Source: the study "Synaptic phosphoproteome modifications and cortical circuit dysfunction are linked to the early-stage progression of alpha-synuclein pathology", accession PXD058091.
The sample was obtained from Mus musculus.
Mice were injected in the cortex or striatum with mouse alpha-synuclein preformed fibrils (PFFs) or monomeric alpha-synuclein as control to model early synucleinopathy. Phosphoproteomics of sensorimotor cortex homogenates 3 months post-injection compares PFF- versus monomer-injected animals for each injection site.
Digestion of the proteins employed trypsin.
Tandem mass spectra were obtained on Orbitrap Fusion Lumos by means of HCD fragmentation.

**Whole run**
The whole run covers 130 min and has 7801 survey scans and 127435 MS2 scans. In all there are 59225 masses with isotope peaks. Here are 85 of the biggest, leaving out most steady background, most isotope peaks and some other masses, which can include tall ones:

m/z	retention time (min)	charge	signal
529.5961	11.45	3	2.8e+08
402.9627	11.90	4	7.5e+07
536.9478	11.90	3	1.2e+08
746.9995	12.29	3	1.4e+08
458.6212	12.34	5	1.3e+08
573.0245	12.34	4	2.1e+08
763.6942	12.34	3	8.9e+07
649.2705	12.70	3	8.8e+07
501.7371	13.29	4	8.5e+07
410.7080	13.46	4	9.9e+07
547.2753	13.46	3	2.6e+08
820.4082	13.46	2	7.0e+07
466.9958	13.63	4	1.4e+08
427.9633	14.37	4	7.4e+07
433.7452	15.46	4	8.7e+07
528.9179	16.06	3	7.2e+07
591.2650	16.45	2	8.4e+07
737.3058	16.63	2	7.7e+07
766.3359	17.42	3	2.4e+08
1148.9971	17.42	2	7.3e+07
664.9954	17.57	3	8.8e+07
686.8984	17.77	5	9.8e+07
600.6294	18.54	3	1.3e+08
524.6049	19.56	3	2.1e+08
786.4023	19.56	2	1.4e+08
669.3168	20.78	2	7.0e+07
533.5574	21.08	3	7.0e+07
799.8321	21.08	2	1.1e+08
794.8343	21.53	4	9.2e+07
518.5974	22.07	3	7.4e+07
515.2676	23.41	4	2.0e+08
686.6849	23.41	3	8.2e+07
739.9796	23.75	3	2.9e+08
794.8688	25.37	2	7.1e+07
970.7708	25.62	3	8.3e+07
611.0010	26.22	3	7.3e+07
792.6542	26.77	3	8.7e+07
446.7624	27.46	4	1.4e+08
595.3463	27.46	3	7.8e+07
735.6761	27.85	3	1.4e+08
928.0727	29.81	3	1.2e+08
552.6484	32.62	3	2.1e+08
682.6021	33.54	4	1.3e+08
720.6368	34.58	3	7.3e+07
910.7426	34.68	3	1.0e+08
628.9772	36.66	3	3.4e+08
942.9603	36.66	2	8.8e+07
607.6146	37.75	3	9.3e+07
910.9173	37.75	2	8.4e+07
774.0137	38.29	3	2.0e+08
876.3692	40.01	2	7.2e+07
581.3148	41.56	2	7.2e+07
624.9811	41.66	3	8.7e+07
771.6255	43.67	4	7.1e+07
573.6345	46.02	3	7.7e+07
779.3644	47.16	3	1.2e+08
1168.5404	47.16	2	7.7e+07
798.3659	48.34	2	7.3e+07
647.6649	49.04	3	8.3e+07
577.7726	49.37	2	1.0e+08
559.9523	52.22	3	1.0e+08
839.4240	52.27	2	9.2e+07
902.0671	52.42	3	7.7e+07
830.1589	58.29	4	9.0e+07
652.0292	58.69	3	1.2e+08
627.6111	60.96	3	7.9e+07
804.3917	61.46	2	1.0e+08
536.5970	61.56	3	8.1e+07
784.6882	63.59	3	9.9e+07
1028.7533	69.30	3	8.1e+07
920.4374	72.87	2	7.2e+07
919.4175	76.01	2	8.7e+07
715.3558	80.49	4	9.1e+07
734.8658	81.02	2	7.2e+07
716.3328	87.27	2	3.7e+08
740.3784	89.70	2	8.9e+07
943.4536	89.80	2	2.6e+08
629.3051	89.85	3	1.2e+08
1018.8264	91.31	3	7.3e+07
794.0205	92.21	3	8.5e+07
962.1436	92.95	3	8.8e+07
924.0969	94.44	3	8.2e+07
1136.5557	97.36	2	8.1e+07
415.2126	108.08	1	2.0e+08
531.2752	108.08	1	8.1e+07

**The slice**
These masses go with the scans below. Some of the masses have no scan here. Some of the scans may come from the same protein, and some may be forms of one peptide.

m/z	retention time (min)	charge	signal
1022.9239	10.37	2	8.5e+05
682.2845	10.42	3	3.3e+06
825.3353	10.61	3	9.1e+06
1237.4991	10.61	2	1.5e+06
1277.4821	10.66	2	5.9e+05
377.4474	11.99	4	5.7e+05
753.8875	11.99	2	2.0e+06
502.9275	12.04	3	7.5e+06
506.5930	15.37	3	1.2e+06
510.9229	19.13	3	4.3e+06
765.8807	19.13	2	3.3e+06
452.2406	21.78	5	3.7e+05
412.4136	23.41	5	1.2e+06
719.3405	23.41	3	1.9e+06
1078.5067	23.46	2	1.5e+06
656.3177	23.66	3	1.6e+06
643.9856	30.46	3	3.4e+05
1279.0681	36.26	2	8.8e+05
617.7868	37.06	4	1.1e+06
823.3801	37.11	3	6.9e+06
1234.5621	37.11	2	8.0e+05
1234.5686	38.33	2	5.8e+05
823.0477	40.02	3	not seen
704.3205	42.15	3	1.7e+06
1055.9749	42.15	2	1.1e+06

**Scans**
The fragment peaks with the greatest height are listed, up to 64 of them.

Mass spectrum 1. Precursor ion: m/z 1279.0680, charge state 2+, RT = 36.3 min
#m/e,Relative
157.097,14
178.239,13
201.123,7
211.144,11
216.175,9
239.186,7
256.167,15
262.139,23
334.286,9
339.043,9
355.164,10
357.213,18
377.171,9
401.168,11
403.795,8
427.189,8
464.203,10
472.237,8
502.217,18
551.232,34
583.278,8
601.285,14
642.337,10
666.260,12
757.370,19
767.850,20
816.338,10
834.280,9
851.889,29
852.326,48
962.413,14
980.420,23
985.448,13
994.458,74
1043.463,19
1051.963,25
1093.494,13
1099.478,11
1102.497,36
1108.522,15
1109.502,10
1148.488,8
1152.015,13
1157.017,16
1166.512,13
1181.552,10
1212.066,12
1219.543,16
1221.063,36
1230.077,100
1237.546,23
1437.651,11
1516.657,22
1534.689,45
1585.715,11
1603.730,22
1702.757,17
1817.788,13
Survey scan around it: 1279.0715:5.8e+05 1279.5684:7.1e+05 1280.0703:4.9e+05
Best match: GVVTNGLDVS[Phospho]PAEEKKGEDSSDDK picked at isotope +1
Estimated confidence: probable, 95%
Next best: GVVT[Phospho]N[Deamidated]GLDVSPAEEKKGEDSSDDK (unlikely, 5%)
Source protein: Neurofilament medium polypeptide (Nefm, P08553)
Fragments explained for the first candidate: 157.097 = b2, 201.123 = int. VT, 256.167 = b3, 262.139 = y2, 357.213 = b4, 377.171 = y3, 464.203 = y4, 551.232 = y5, 666.260 = y6, 767.850 = y14(2+), 851.889 = y16-H3PO4(2+), 852.326 = y8, 962.413 = y9-H2O, 980.420 = y9, 994.458 = b19-H2O(2+), 1043.463 = y19(2+), 1102.497 = b11-NH3, 1108.522 = y10, 1219.543 = y11-H2O, 1237.546 = y11, 1437.651 = y13, 1516.657 = y14-H2O, 1534.689 = y14, 1603.730 = y15-H3PO4, 1702.757 = y16-H3PO4, 1817.788 = y17-H3PO4

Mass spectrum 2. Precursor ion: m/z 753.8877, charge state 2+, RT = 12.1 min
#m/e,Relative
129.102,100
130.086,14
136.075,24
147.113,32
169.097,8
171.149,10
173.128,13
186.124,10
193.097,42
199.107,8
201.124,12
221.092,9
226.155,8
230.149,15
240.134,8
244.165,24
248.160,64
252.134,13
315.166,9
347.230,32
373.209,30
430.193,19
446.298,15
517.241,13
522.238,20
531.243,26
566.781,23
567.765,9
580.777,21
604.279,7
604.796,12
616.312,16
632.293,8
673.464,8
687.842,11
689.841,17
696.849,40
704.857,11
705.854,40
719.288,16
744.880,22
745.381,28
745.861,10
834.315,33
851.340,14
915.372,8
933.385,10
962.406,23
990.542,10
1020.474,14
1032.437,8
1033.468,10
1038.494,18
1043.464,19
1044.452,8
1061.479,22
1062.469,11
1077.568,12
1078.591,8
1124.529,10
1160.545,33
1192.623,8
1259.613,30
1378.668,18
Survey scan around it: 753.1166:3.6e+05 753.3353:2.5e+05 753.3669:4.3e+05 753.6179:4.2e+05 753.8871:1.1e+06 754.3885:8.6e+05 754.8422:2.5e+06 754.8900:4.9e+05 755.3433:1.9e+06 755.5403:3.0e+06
Best match: KGEDSSDDKVVVTK
Estimated confidence: confident, 99%
Source protein: Neurofilament medium polypeptide (Nefm, P08553)
Peaks accounted for: 129.102 = y1-H2O, 130.086 = y1-NH3, 147.113 = y1, 169.097 = b2-NH3, 173.128 = int. VT-CO, 186.124 = b2, 201.124 = int. VT, 230.149 = y2-H2O, 248.160 = y2, 315.166 = b3, 347.230 = y3, 430.193 = b4, 446.298 = y4, 522.238 = b10-H2O(2+), 531.243 = b10(2+), 580.777 = b11(2+), 673.464 = y6, 689.841 = y13(2+), 719.288 = b7, 744.880 = parent-H2O(2+), 745.381 = parent-NH3(2+), 834.315 = b8, 962.406 = b9, 990.542 = y9, 1043.464 = b10-H2O, 1044.452 = b10-NH3, 1061.479 = b10, 1077.568 = y10, 1160.545 = b11, 1192.623 = y11, 1259.613 = b12, 1378.668 = y13

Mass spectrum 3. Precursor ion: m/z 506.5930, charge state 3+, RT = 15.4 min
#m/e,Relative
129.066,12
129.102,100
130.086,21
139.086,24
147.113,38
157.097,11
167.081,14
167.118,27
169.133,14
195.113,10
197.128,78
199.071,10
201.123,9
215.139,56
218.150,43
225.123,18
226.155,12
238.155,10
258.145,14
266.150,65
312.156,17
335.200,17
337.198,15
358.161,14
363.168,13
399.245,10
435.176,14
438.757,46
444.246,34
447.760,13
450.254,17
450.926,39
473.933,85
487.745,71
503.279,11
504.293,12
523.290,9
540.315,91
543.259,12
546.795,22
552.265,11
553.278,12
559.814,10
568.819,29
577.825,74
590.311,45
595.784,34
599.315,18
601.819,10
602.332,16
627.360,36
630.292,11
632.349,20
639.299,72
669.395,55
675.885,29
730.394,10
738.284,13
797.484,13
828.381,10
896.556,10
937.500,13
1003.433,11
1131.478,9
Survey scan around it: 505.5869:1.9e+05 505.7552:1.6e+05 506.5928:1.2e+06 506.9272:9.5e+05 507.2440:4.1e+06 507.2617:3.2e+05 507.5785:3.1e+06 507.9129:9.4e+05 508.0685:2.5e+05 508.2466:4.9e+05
Best match: S[Phospho]PVEEVKPKPEAK
Estimated confidence: confident, 99%
Source protein: Neurofilament medium polypeptide (Nefm, P08553)
Peaks accounted for: 129.102 = y1-H2O, 130.086 = y1-NH3, 147.113 = y1, 167.081 = b2-H3PO4, 201.123 = y2-NH3, 218.150 = y2, 266.150 = b3-H3PO4, 335.200 = y6(2+), 358.161 = int. VEE, 399.245 = y7(2+), 444.246 = y4, 450.926 = y12(3+), 473.933 = parent-H3PO4(3+), 504.293 = y9-H2O(2+), 523.290 = int. PKPEA, 568.819 = y10-H2O(2+), 577.825 = y10(2+), 601.819 = b11-H3PO4(2+), 627.360 = y11(2+), 669.395 = y6, 675.885 = y12(2+), 797.484 = y7, 896.556 = y8

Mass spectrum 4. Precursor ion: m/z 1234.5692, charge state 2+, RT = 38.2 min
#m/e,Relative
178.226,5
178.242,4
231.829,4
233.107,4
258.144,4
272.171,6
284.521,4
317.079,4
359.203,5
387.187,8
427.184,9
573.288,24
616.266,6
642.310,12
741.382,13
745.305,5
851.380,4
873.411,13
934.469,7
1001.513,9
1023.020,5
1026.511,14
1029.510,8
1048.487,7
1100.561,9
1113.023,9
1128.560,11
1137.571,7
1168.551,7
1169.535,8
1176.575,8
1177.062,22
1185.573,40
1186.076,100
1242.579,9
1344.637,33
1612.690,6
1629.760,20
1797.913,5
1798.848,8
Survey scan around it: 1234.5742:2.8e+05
Best match: GSGREEEKGVVTNGLDVS[Phospho]PAEEK picked at isotope +1
Estimated confidence: probable, 85%
Next best: GSGREEEKGVVT[Phospho]N[Deamidated]GLDVSPAEEK (unlikely, 5%)
Source protein: Neurofilament medium polypeptide (Nefm, P08553)
Fragments explained for the first candidate: 258.144 = y2-H2O, 387.187 = y3-H2O, 427.184 = int. PAEE, 573.288 = y5, 616.266 = b6, 642.310 = y6-H3PO4, 741.382 = y7-H3PO4, 745.305 = b7, 873.411 = b8, 1026.511 = y10-H3PO4, 1029.510 = b10, 1100.561 = a11, 1128.560 = b11

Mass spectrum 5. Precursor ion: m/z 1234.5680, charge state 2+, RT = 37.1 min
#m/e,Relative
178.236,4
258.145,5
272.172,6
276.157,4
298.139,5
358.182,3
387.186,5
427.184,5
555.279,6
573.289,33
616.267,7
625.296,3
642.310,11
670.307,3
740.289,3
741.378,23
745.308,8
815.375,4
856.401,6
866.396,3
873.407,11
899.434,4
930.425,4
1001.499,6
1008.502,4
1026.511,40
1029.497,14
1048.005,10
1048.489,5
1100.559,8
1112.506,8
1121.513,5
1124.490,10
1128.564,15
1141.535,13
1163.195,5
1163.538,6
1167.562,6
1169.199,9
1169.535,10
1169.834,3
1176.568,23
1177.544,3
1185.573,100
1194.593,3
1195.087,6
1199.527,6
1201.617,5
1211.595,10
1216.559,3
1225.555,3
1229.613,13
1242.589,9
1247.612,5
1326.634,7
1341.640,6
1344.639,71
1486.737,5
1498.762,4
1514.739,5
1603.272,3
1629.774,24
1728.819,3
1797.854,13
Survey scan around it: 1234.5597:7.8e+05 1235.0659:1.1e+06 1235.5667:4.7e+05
Best match: GSGREEEKGVVTN[Deamidated]GLDVS[Phospho]PAEEK
Estimated confidence: probable, 90%
Source protein: Neurofilament medium polypeptide (Nefm, P08553)
Peaks accounted for: 258.145 = y2-H2O, 276.157 = y2, 298.139 = int. PAE, 358.182 = b4, 387.186 = y3-H2O, 427.184 = int. PAEE, 555.279 = y5-H2O, 573.289 = y5, 616.267 = b6, 642.310 = y6-H3PO4, 740.289 = y6, 741.378 = y7-H3PO4, 745.308 = b7, 815.375 = b16(2+), 856.401 = y8-H3PO4, 873.407 = b8, 899.434 = b18-H3PO4(2+), 930.425 = b9, 1001.499 = a10, 1026.511 = y10-H3PO4, 1029.497 = b10, 1048.005 = b21-H3PO4(2+), 1112.506 = b22-H3PO4(2+), 1124.490 = y10, 1128.564 = b11, 1141.535 = y11-H3PO4, 1185.573 = parent-H3PO4(2+), 1201.617 = a12, 1211.595 = b12-H2O, 1225.555 = parent-H2O(2+), 1229.613 = b12, 1242.589 = y12-H3PO4, 1326.634 = b13-H2O, 1341.640 = y13-H3PO4, 1344.639 = b13, 1514.739 = b15, 1629.774 = b16, 1728.819 = b17, 1797.854 = b18-H3PO4

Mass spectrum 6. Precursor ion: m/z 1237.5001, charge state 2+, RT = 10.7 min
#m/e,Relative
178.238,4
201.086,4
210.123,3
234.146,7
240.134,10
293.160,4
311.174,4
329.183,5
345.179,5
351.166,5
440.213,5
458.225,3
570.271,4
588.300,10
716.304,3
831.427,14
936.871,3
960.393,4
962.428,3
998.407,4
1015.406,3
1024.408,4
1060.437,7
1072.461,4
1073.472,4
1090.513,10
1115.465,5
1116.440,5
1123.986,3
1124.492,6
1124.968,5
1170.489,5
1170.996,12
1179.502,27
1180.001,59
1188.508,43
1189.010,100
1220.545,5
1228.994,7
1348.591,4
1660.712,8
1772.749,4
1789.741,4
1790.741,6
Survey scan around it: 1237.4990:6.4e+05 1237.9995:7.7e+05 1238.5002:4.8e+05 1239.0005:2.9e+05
Best match: EKAEEEGGS[Phospho]EEEGSDRSPQESK
Estimated confidence: probable, 95%
Source protein: Neurofilament medium polypeptide (Nefm, P08553)
Peaks accounted for: 234.146 = y2, 240.134 = b2-H2O, 311.174 = b3-H2O, 329.183 = b3, 345.179 = y3-H2O, 440.213 = b4-H2O, 458.225 = b4, 588.300 = y5, 716.304 = b6, 831.427 = y7, 1024.408 = y19-H3PO4(2+), 1073.472 = y10-NH3, 1090.513 = y10, 1115.465 = b21-H3PO4(2+), 1123.986 = y21-H3PO4(2+), 1124.492 = y21-H3PO4(2+) 13C, 1188.508 = parent-H3PO4(2+), 1189.010 = parent-H3PO4(2+) 13C, 1228.994 = parent-NH3(2+), 1348.591 = y12, 1660.712 = y16-H3PO4, 1789.741 = y17-H3PO4, 1790.741 = y17-H3PO4 13C

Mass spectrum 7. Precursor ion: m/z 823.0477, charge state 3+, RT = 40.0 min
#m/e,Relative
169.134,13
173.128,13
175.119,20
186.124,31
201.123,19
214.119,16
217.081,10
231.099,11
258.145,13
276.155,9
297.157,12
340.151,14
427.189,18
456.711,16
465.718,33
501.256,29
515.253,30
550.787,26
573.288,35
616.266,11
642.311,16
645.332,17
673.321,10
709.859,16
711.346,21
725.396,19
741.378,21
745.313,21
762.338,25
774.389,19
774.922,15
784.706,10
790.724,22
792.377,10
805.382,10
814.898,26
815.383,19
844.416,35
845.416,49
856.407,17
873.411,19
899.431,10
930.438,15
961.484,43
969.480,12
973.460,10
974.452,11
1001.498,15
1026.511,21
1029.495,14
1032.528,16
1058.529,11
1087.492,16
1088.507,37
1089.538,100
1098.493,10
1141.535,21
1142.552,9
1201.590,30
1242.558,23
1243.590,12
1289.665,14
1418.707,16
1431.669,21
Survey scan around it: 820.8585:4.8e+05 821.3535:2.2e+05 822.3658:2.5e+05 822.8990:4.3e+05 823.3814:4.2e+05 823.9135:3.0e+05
Relative to scan 5, the neutral mass is about 1.00 Da lighter. Recurring here: scan 5's b6, b7, b8, b9, b10, y2 and y5.
Best match: GSGREEEKGVVTNGLDVS[Phospho]PAEEK
Estimated confidence: probable, 90%
Source protein: Neurofilament medium polypeptide (Nefm, P08553)
Peaks accounted for: 258.145 = y2-H2O, 276.155 = y2, 456.711 = b9-H2O(2+), 465.718 = b9(2+), 515.253 = b10(2+), 573.288 = y5, 616.266 = b6, 642.311 = y6-H3PO4, 741.378 = y7-H3PO4, 745.313 = b7, 814.898 = b16(2+), 845.416 = a8, 856.407 = y8-H3PO4, 873.411 = b8, 930.438 = b9, 969.480 = y9-H3PO4, 1001.498 = a10, 1026.511 = y10-H3PO4, 1029.495 = b10, 1087.492 = b21-H2O(2+)
Probable co-eluting peptide: EVESIGAHLNAYSTR (2+, m/z 823.91): 175.119 = y1, 711.346 = y6, 961.484 = y8, 1032.528 = y9, 1089.538 = y10, 1289.665 = y12, 1418.707 = y13

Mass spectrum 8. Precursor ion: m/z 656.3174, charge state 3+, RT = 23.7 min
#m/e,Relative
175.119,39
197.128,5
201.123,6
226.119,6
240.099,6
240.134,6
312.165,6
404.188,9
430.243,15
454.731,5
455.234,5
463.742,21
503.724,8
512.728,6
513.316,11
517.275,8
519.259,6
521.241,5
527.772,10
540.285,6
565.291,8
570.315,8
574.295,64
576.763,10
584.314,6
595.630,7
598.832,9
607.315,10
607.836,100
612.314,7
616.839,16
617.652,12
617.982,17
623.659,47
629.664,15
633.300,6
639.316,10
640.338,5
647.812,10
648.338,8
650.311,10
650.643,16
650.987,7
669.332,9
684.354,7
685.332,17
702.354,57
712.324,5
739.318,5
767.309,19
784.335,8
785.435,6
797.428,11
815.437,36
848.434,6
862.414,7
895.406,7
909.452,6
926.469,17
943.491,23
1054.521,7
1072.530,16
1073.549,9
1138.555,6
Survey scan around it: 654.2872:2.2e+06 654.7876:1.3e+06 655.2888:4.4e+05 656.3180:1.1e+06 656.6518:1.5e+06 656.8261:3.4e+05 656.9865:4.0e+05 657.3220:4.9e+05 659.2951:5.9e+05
Best match: LSRS[Phospho]NEKEQLQGLNDR
Estimated confidence: likely, 75%
Next best: LS[Phospho]RSNEKEQLQGLNDR (unlikely, 25%)
These differ only in where the modification sits.
Source protein: Neurofilament medium polypeptide (Nefm, P08553)
Fragments explained for the first candidate: 175.119 = y1, 201.123 = b2, 404.188 = y3, 463.742 = b8-H3PO4(2+), 503.724 = b8-H2O(2+), 512.728 = b8(2+), 517.275 = y4, 527.772 = b9-H3PO4(2+), 540.285 = b5-H3PO4, 574.295 = y5, 576.763 = b9(2+), 584.314 = b10-H3PO4(2+), 623.659 = parent-H3PO4(3+), 633.300 = b10(2+), 648.338 = b11-H3PO4(2+), 650.311 = parent-H2O(3+), 650.643 = parent-NH3(3+), 669.332 = b6-H3PO4, 685.332 = y6-NH3, 702.354 = y6, 739.318 = a6, 767.309 = b6, 797.428 = b7-H3PO4, 815.437 = y7, 895.406 = b7, 926.469 = b8-H3PO4, 943.491 = y8, 1054.521 = b9-H3PO4, 1072.530 = y9

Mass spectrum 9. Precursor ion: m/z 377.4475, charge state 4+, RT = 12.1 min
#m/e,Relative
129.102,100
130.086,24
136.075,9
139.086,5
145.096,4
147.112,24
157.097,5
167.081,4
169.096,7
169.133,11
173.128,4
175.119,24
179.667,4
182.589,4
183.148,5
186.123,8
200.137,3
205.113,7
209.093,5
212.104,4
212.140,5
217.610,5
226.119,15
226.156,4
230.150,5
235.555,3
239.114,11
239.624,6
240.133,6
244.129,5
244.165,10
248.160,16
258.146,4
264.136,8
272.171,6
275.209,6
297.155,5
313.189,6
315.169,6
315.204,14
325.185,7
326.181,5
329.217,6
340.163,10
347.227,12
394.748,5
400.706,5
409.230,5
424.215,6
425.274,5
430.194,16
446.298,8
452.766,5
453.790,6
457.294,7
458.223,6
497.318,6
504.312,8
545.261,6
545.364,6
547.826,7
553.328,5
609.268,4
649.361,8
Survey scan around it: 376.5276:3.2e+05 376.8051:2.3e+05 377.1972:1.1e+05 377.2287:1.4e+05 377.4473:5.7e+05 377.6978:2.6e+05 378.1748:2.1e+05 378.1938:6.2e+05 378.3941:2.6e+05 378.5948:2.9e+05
The same neutral mass as scan 2, at another charge and at about the same time. Shared peaks include scan 2's b2, b3, b4, y1, y2, y3 and y4.
Best match: KGEDSSDDKVVVTK
Estimated confidence: confident, 99%
Source protein: Neurofilament medium polypeptide (Nefm, P08553)
Peaks accounted for: 129.102 = y1-H2O, 130.086 = y1-NH3, 147.112 = y1, 169.096 = b2-NH3, 186.123 = b2, 230.150 = y2-H2O, 248.160 = y2, 297.155 = b3-H2O, 315.169 = b3, 329.217 = y3-H2O, 347.227 = y3, 394.748 = y7(2+), 430.194 = b4, 446.298 = y4, 458.223 = int. DDKV, 545.364 = y5

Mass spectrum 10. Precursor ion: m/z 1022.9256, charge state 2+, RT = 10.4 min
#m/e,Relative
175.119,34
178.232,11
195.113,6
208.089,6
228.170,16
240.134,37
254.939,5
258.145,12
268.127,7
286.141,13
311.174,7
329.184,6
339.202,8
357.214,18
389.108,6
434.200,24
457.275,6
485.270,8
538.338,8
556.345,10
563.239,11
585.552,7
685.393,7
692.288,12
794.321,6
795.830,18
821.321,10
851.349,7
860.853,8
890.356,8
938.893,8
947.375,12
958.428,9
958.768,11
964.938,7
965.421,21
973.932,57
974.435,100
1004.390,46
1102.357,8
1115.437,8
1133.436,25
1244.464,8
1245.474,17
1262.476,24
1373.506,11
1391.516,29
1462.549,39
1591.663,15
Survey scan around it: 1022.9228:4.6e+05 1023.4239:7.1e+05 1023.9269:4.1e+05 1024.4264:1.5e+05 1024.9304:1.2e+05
Best match: VKEKAEEEGGS[Phospho]EEEGSDR
Estimated confidence: confident, 99%
Source protein: Neurofilament medium polypeptide (Nefm, P08553)
Peaks accounted for: 175.119 = y1, 228.170 = b2, 240.134 = int. KE-H2O, 258.145 = int. KE, 329.184 = int. EKA, 339.202 = b3-H2O, 357.214 = b3, 434.200 = y4, 457.275 = int. KEKA, 538.338 = b5-H2O, 556.345 = b5, 563.239 = y5, 685.393 = b6, 692.288 = y6, 795.830 = y15-H3PO4(2+), 821.321 = y7, 890.356 = y8-H3PO4, 947.375 = y9-H3PO4, 973.932 = parent-H3PO4(2+), 974.435 = parent-H3PO4(2+) 13C, 1004.390 = y10-H3PO4, 1102.357 = y10, 1133.436 = y11-H3PO4, 1262.476 = y12-H3PO4, 1391.516 = y13-H3PO4, 1462.549 = y14-H3PO4

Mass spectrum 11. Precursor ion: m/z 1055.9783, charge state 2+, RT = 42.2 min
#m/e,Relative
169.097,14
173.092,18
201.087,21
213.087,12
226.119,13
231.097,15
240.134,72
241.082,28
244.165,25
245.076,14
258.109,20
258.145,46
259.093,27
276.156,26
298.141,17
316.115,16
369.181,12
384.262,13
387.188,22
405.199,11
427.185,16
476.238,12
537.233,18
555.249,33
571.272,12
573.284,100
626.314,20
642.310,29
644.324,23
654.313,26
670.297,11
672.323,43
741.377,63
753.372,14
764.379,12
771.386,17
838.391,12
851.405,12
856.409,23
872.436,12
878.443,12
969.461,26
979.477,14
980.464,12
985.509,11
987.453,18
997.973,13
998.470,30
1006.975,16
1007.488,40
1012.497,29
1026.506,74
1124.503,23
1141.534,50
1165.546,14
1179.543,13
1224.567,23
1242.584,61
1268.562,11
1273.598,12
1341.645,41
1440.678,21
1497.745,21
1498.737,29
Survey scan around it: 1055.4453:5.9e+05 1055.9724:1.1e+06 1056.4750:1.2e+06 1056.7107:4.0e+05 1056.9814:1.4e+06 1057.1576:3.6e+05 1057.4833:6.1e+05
Relative to scan 5, this peptide measures about 357.18 Da lighter. Shared peaks include scan 5's y2, y5 and y10. Shifted by that mass: scan 5's b6 to 259.093 (b2 here), b10 to 672.323 (b6 here), b11 to 771.386 (b7 here), b12 to 872.436 (b8 here), b13 to 987.453 (b9 here).
Best match: EEEKGVVTN[Deamidated]GLDVS[Phospho]PAEEK
Estimated confidence: probable, 90%
Source protein: Neurofilament medium polypeptide (Nefm, P08553)
Peaks accounted for: 169.097 = int. PA, 173.092 = int. AE-CO, 201.087 = int. AE, 231.097 = a2, 241.082 = b2-H2O, 258.145 = y2-H2O, 259.093 = b2, 276.156 = y2, 298.141 = int. PAE, 384.262 = int. KGVV, 387.188 = y3-H2O, 405.199 = y3, 427.185 = int. PAEE, 476.238 = y4, 555.249 = b5-H2O, 571.272 = y11-H3PO4(2+), 573.284 = y5, 642.310 = y6-H3PO4, 644.324 = a6, 654.313 = b6-H2O, 672.323 = b6, 741.377 = y7-H3PO4, 753.372 = b7-H2O, 771.386 = b7, 856.409 = y8-H3PO4, 872.436 = b8, 969.461 = b9-H2O, 987.453 = b9, 1006.975 = parent-H3PO4(2+), 1026.506 = y10-H3PO4, 1124.503 = y10, 1141.534 = y11-H3PO4, 1242.584 = y12-H3PO4, 1341.645 = y13-H3PO4, 1440.678 = b14-H3PO4, 1497.745 = y15-H3PO4, 1498.737 = y15-H3PO4 13C

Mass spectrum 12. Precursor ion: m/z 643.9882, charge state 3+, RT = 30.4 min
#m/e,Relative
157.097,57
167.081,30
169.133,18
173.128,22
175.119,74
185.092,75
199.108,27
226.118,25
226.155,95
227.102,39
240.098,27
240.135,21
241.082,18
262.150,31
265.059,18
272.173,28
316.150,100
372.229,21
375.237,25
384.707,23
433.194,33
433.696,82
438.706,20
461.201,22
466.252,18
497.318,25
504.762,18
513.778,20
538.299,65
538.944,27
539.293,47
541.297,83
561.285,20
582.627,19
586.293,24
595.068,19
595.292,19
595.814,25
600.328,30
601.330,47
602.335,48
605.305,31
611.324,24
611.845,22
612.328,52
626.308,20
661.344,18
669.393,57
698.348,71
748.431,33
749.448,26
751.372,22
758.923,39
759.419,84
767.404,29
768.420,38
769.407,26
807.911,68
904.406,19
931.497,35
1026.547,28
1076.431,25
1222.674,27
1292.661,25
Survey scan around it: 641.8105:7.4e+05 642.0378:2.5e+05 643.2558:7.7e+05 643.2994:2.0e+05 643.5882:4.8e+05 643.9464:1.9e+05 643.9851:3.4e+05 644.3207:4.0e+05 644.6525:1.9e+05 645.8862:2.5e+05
Best match: SPMPKS[Phospho]PVEEVKPKPEA
Estimated confidence: likely, 80%
Source protein: Neurofilament medium polypeptide (Nefm, P08553), if the peptide is right
Peaks accounted for: 157.097 = a2, 167.081 = b2-H2O, 185.092 = b2, 262.150 = y5-H2O(2+), 316.150 = y3, 504.762 = y9-H2O(2+), 513.778 = y9(2+), 538.944 = y14(3+), 541.297 = y5, 582.627 = y15(3+), 611.324 = parent-H3PO4(3+), 611.845 = y11(2+), 669.393 = y6, 758.923 = b14-H3PO4(2+), 807.911 = b14(2+), 904.406 = b8, 1026.547 = y9, 1222.674 = y11

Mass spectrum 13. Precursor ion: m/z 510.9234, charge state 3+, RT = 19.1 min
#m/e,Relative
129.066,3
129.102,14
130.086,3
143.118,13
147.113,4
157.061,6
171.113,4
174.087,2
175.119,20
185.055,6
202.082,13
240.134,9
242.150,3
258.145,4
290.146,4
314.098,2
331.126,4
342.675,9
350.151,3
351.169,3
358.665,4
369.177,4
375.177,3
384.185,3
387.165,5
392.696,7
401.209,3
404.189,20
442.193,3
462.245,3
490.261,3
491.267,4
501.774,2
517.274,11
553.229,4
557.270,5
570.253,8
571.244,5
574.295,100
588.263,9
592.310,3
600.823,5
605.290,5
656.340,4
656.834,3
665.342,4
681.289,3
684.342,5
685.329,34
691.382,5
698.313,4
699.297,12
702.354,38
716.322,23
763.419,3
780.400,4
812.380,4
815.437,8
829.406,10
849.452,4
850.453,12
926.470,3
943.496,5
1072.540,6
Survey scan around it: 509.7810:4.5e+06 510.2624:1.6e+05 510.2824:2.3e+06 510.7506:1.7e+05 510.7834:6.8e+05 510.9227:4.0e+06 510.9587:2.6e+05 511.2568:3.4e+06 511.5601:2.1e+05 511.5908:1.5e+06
Best match: SNEKEQLQGLNDR
Estimated confidence: confident, 99%
Source protein: Neurofilament medium polypeptide (Nefm, P08553)
Peaks accounted for: 143.118 = int. GL-CO, 171.113 = int. GL, 174.087 = a2, 175.119 = y1, 185.055 = b2-NH3, 202.082 = b2, 240.134 = int. EK-H2O, 242.150 = int. QL, 258.145 = int. EK, 290.146 = y2, 314.098 = b3-NH3, 331.126 = b3, 342.675 = y6-H2O(2+), 350.151 = b6-NH3(2+), 358.665 = b6(2+), 387.165 = y3-NH3, 404.189 = y3, 442.193 = b4-NH3, 517.274 = y4, 557.270 = y5-NH3, 570.253 = b5-H2O, 574.295 = y5, 588.263 = b5, 592.310 = y10-NH3(2+), 600.823 = y10(2+), 656.340 = y11-H2O(2+), 656.834 = y11-NH3(2+), 665.342 = y11(2+), 684.342 = y6-H2O, 685.329 = y6-NH3, 698.313 = b6-H2O, 699.297 = b6-NH3, 702.354 = y6, 716.322 = b6, 812.380 = b7-NH3, 815.437 = y7, 829.406 = b7, 926.470 = y8-NH3, 943.496 = y8, 1072.540 = y9

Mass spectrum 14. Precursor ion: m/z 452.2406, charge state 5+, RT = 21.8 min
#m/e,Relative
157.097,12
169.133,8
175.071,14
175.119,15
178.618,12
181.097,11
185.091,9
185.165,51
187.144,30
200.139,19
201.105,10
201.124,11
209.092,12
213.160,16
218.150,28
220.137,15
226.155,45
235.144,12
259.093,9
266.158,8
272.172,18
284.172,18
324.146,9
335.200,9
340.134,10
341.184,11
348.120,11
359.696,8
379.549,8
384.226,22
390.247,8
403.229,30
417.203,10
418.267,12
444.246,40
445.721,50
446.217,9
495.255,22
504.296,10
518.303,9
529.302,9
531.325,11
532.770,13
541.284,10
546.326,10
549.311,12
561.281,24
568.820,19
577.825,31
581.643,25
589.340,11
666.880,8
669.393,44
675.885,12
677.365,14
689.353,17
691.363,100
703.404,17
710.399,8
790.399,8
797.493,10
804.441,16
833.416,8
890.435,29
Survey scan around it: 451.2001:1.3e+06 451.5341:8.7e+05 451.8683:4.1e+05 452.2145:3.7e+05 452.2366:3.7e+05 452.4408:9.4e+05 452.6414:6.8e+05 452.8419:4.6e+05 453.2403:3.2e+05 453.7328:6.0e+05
Relative to scan 3, this peptide measures about 739.41 Da heavier. Recurring here: scan 3's y2, y4, y6, y6(2+), y7, y10(2+) and y12(2+).
Best match: AKSPMPKS[Phospho]PVEEVKPKPEAK
Estimated confidence: probable, 95%
Source protein: Neurofilament medium polypeptide (Nefm, P08553)
Peaks accounted for: 200.139 = b2, 201.124 = y2-NH3, 218.150 = y2, 335.200 = y6(2+), 384.226 = b4, 390.247 = y7-H2O(2+), 444.246 = y4, 504.296 = y9-H2O(2+), 568.820 = y10-H2O(2+), 577.825 = y10(2+), 581.643 = y15(3+), 666.880 = y12-H2O(2+), 669.393 = y6, 675.885 = y12(2+), 710.399 = y13-H3PO4(2+), 797.493 = y7

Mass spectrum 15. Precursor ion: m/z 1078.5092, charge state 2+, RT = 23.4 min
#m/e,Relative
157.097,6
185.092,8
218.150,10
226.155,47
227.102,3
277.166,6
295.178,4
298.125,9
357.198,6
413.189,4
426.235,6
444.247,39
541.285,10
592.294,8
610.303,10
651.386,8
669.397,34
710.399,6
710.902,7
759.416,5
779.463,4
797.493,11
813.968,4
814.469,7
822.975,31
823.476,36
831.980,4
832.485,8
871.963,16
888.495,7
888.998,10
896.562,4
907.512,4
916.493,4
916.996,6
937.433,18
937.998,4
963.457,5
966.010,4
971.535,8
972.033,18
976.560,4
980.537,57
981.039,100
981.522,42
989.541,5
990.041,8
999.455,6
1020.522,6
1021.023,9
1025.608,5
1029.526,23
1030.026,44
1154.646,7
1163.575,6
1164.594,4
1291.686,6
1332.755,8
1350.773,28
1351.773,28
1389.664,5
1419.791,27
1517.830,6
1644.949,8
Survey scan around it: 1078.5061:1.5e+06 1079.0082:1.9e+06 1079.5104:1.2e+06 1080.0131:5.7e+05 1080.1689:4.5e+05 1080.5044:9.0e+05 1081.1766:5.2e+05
Best match: S[Phospho]PM[Oxidation]PKS[Phospho]PVEEVKPKPEAK picked at isotope +2
Estimated confidence: confident, 99%
Source protein: Neurofilament medium polypeptide (Nefm, P08553)
Peaks accounted for: 218.150 = y2, 426.235 = y4-H2O, 444.247 = y4, 651.386 = y6-H2O, 669.397 = y6, 710.399 = y13-H3PO4(2+), 710.902 = y13-H3PO4(2+) 13C, 797.493 = y7, 822.975 = y15-H3PO4(2+), 823.476 = y15-H3PO4(2+) 13C, 871.963 = y15(2+), 896.562 = y8, 1025.608 = y9, 1154.646 = y10, 1332.755 = y12-H2O, 1350.773 = y12, 1351.773 = y12 13C, 1419.791 = y13-H3PO4, 1644.949 = y15-H3PO4

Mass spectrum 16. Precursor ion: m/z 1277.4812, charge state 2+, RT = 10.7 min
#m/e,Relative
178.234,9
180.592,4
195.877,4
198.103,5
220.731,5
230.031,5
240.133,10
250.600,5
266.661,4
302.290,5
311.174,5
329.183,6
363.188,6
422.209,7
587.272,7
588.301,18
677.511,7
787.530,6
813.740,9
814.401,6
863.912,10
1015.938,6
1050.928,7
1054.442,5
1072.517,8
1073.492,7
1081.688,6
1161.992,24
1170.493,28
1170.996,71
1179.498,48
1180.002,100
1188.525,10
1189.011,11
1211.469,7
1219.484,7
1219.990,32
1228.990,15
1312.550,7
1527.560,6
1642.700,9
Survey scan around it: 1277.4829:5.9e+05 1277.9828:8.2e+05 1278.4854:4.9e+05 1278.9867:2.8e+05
Compared with scan 6, this peptide measures about 79.96 Da heavier. Shared peaks include that scan's b3 and y5. Shifted by that mass: scan 6's y10 to 1170.493.
Best match: EKAEEEGGS[Phospho]EEEGSDRS[Phospho]PQESK
Estimated confidence: possible, 50%
Next best: EKAEEEGGS[Phospho]EEEGS[Phospho]DRSPQESK (unlikely, 5%)
These differ only in where the modification sits.
Source protein: Neurofilament medium polypeptide (Nefm, P08553), if the peptide is right
Fragments explained for the first candidate: 240.133 = b2-H2O, 311.174 = b3-H2O, 329.183 = b3, 363.188 = y3, 587.272 = b5, 588.301 = y5, 1072.517 = y10-H3PO4, 1170.493 = y10

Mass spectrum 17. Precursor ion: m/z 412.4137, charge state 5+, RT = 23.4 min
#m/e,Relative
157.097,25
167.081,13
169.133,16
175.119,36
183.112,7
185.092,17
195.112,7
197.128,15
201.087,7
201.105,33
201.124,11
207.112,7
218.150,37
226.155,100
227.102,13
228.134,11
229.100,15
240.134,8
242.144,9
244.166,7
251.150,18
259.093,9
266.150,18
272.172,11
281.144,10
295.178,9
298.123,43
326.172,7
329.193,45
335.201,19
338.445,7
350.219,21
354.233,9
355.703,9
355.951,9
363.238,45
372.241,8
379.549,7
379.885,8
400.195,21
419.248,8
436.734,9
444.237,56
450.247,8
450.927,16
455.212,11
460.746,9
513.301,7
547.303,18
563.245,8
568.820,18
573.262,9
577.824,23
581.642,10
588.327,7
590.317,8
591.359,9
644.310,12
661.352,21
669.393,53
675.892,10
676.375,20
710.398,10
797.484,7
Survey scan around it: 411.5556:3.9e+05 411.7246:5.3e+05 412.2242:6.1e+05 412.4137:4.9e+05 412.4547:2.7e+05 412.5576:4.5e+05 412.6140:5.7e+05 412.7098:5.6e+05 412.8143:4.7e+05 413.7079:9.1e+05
Against scan 14, this peptide measures about 199.13 Da lighter. Recurring here: scan 14's y2, y4, y6, y6(2+), y7, y10(2+), y12(2+) and y15(3+). Moved by the same mass: that scan's b4 to 185.092 (b2 here).
Best match: SPMPKS[Phospho]PVEEVKPKPEAK
Estimated confidence: likely, 80%
Next best: S[Phospho]PMPKSPVEEVKPKPEAK (unlikely, 20%)
These differ only in where the modification sits.
Source protein: Neurofilament medium polypeptide (Nefm, P08553)
Fragments explained for the first candidate: 157.097 = a2, 167.081 = b2-H2O, 185.092 = b2, 201.124 = y2-NH3, 218.150 = y2, 298.123 = b3-H2O, 326.172 = int. PVE, 335.201 = y6(2+), 444.237 = y4, 450.927 = y12(3+), 455.212 = int. PVEE, 513.301 = y9(2+), 568.820 = y10-H2O(2+), 577.824 = y10(2+), 581.642 = y15(3+), 669.393 = y6, 675.892 = y12(2+), 710.398 = y13-H3PO4(2+), 797.484 = y7

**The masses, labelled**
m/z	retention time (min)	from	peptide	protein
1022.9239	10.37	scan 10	VKEKAEEEGGS[Phospho]EEEGSDR	Nefm
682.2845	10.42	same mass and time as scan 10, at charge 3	VKEKAEEEGGS[Phospho]EEEGSDR	Nefm
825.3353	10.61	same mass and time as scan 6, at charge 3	EKAEEEGGS[Phospho]EEEGSDRSPQESK	Nefm
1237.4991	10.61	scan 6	EKAEEEGGS[Phospho]EEEGSDRSPQESK	Nefm
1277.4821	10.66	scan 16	EKAEEEGGS[Phospho]EEEGSDRS[Phospho]PQESK (uncertain)	Nefm, if the peptide is right
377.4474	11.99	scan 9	KGEDSSDDKVVVTK	Nefm
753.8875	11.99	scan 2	KGEDSSDDKVVVTK	Nefm
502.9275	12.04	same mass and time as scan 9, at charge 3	KGEDSSDDKVVVTK	Nefm
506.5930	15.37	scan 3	S[Phospho]PVEEVKPKPEAK	Nefm
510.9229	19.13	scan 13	SNEKEQLQGLNDR	Nefm
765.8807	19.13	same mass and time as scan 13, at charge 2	SNEKEQLQGLNDR	Nefm
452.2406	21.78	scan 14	AKSPMPKS[Phospho]PVEEVKPKPEAK	Nefm
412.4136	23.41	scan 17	SPMPKS[Phospho]PVEEVKPKPEAK (site uncertain)	Nefm
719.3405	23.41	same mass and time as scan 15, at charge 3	S[Phospho]PM[Oxidation]PKS[Phospho]PVEEVKPKPEAK picked at isotope +2	Nefm
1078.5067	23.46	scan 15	S[Phospho]PM[Oxidation]PKS[Phospho]PVEEVKPKPEAK picked at isotope +2	Nefm
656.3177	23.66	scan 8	LSRS[Phospho]NEKEQLQGLNDR (site uncertain)	Nefm
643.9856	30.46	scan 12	SPMPKS[Phospho]PVEEVKPKPEA (uncertain)	Nefm, if the peptide is right
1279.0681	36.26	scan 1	GVVTNGLDVS[Phospho]PAEEKKGEDSSDDK picked at isotope +1 (modification uncertain)	Nefm
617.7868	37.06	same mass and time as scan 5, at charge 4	GSGREEEKGVVTN[Deamidated]GLDVS[Phospho]PAEEK	Nefm
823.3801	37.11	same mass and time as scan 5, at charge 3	GSGREEEKGVVTN[Deamidated]GLDVS[Phospho]PAEEK	Nefm
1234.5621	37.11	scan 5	GSGREEEKGVVTN[Deamidated]GLDVS[Phospho]PAEEK	Nefm
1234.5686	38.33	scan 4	GSGREEEKGVVTNGLDVS[Phospho]PAEEK picked at isotope +1 (modification uncertain)	Nefm
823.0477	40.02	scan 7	GSGREEEKGVVTNGLDVS[Phospho]PAEEK	Nefm
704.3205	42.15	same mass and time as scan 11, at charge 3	EEEKGVVTN[Deamidated]GLDVS[Phospho]PAEEK	Nefm
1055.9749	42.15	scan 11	EEEKGVVTN[Deamidated]GLDVS[Phospho]PAEEK	Nefm

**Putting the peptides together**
- Scans 1, 2, 3, 4, 5, 6, 7, 8, 9, 10, 11, 13, 14, 15 and 17: 11 peptides of Neurofilament medium polypeptide (Nefm, P08553). These scans cover residues 94-109, 603-622, 705-728 and 752-788 of its 848 residues. Scans 12 and 16 may belong here too.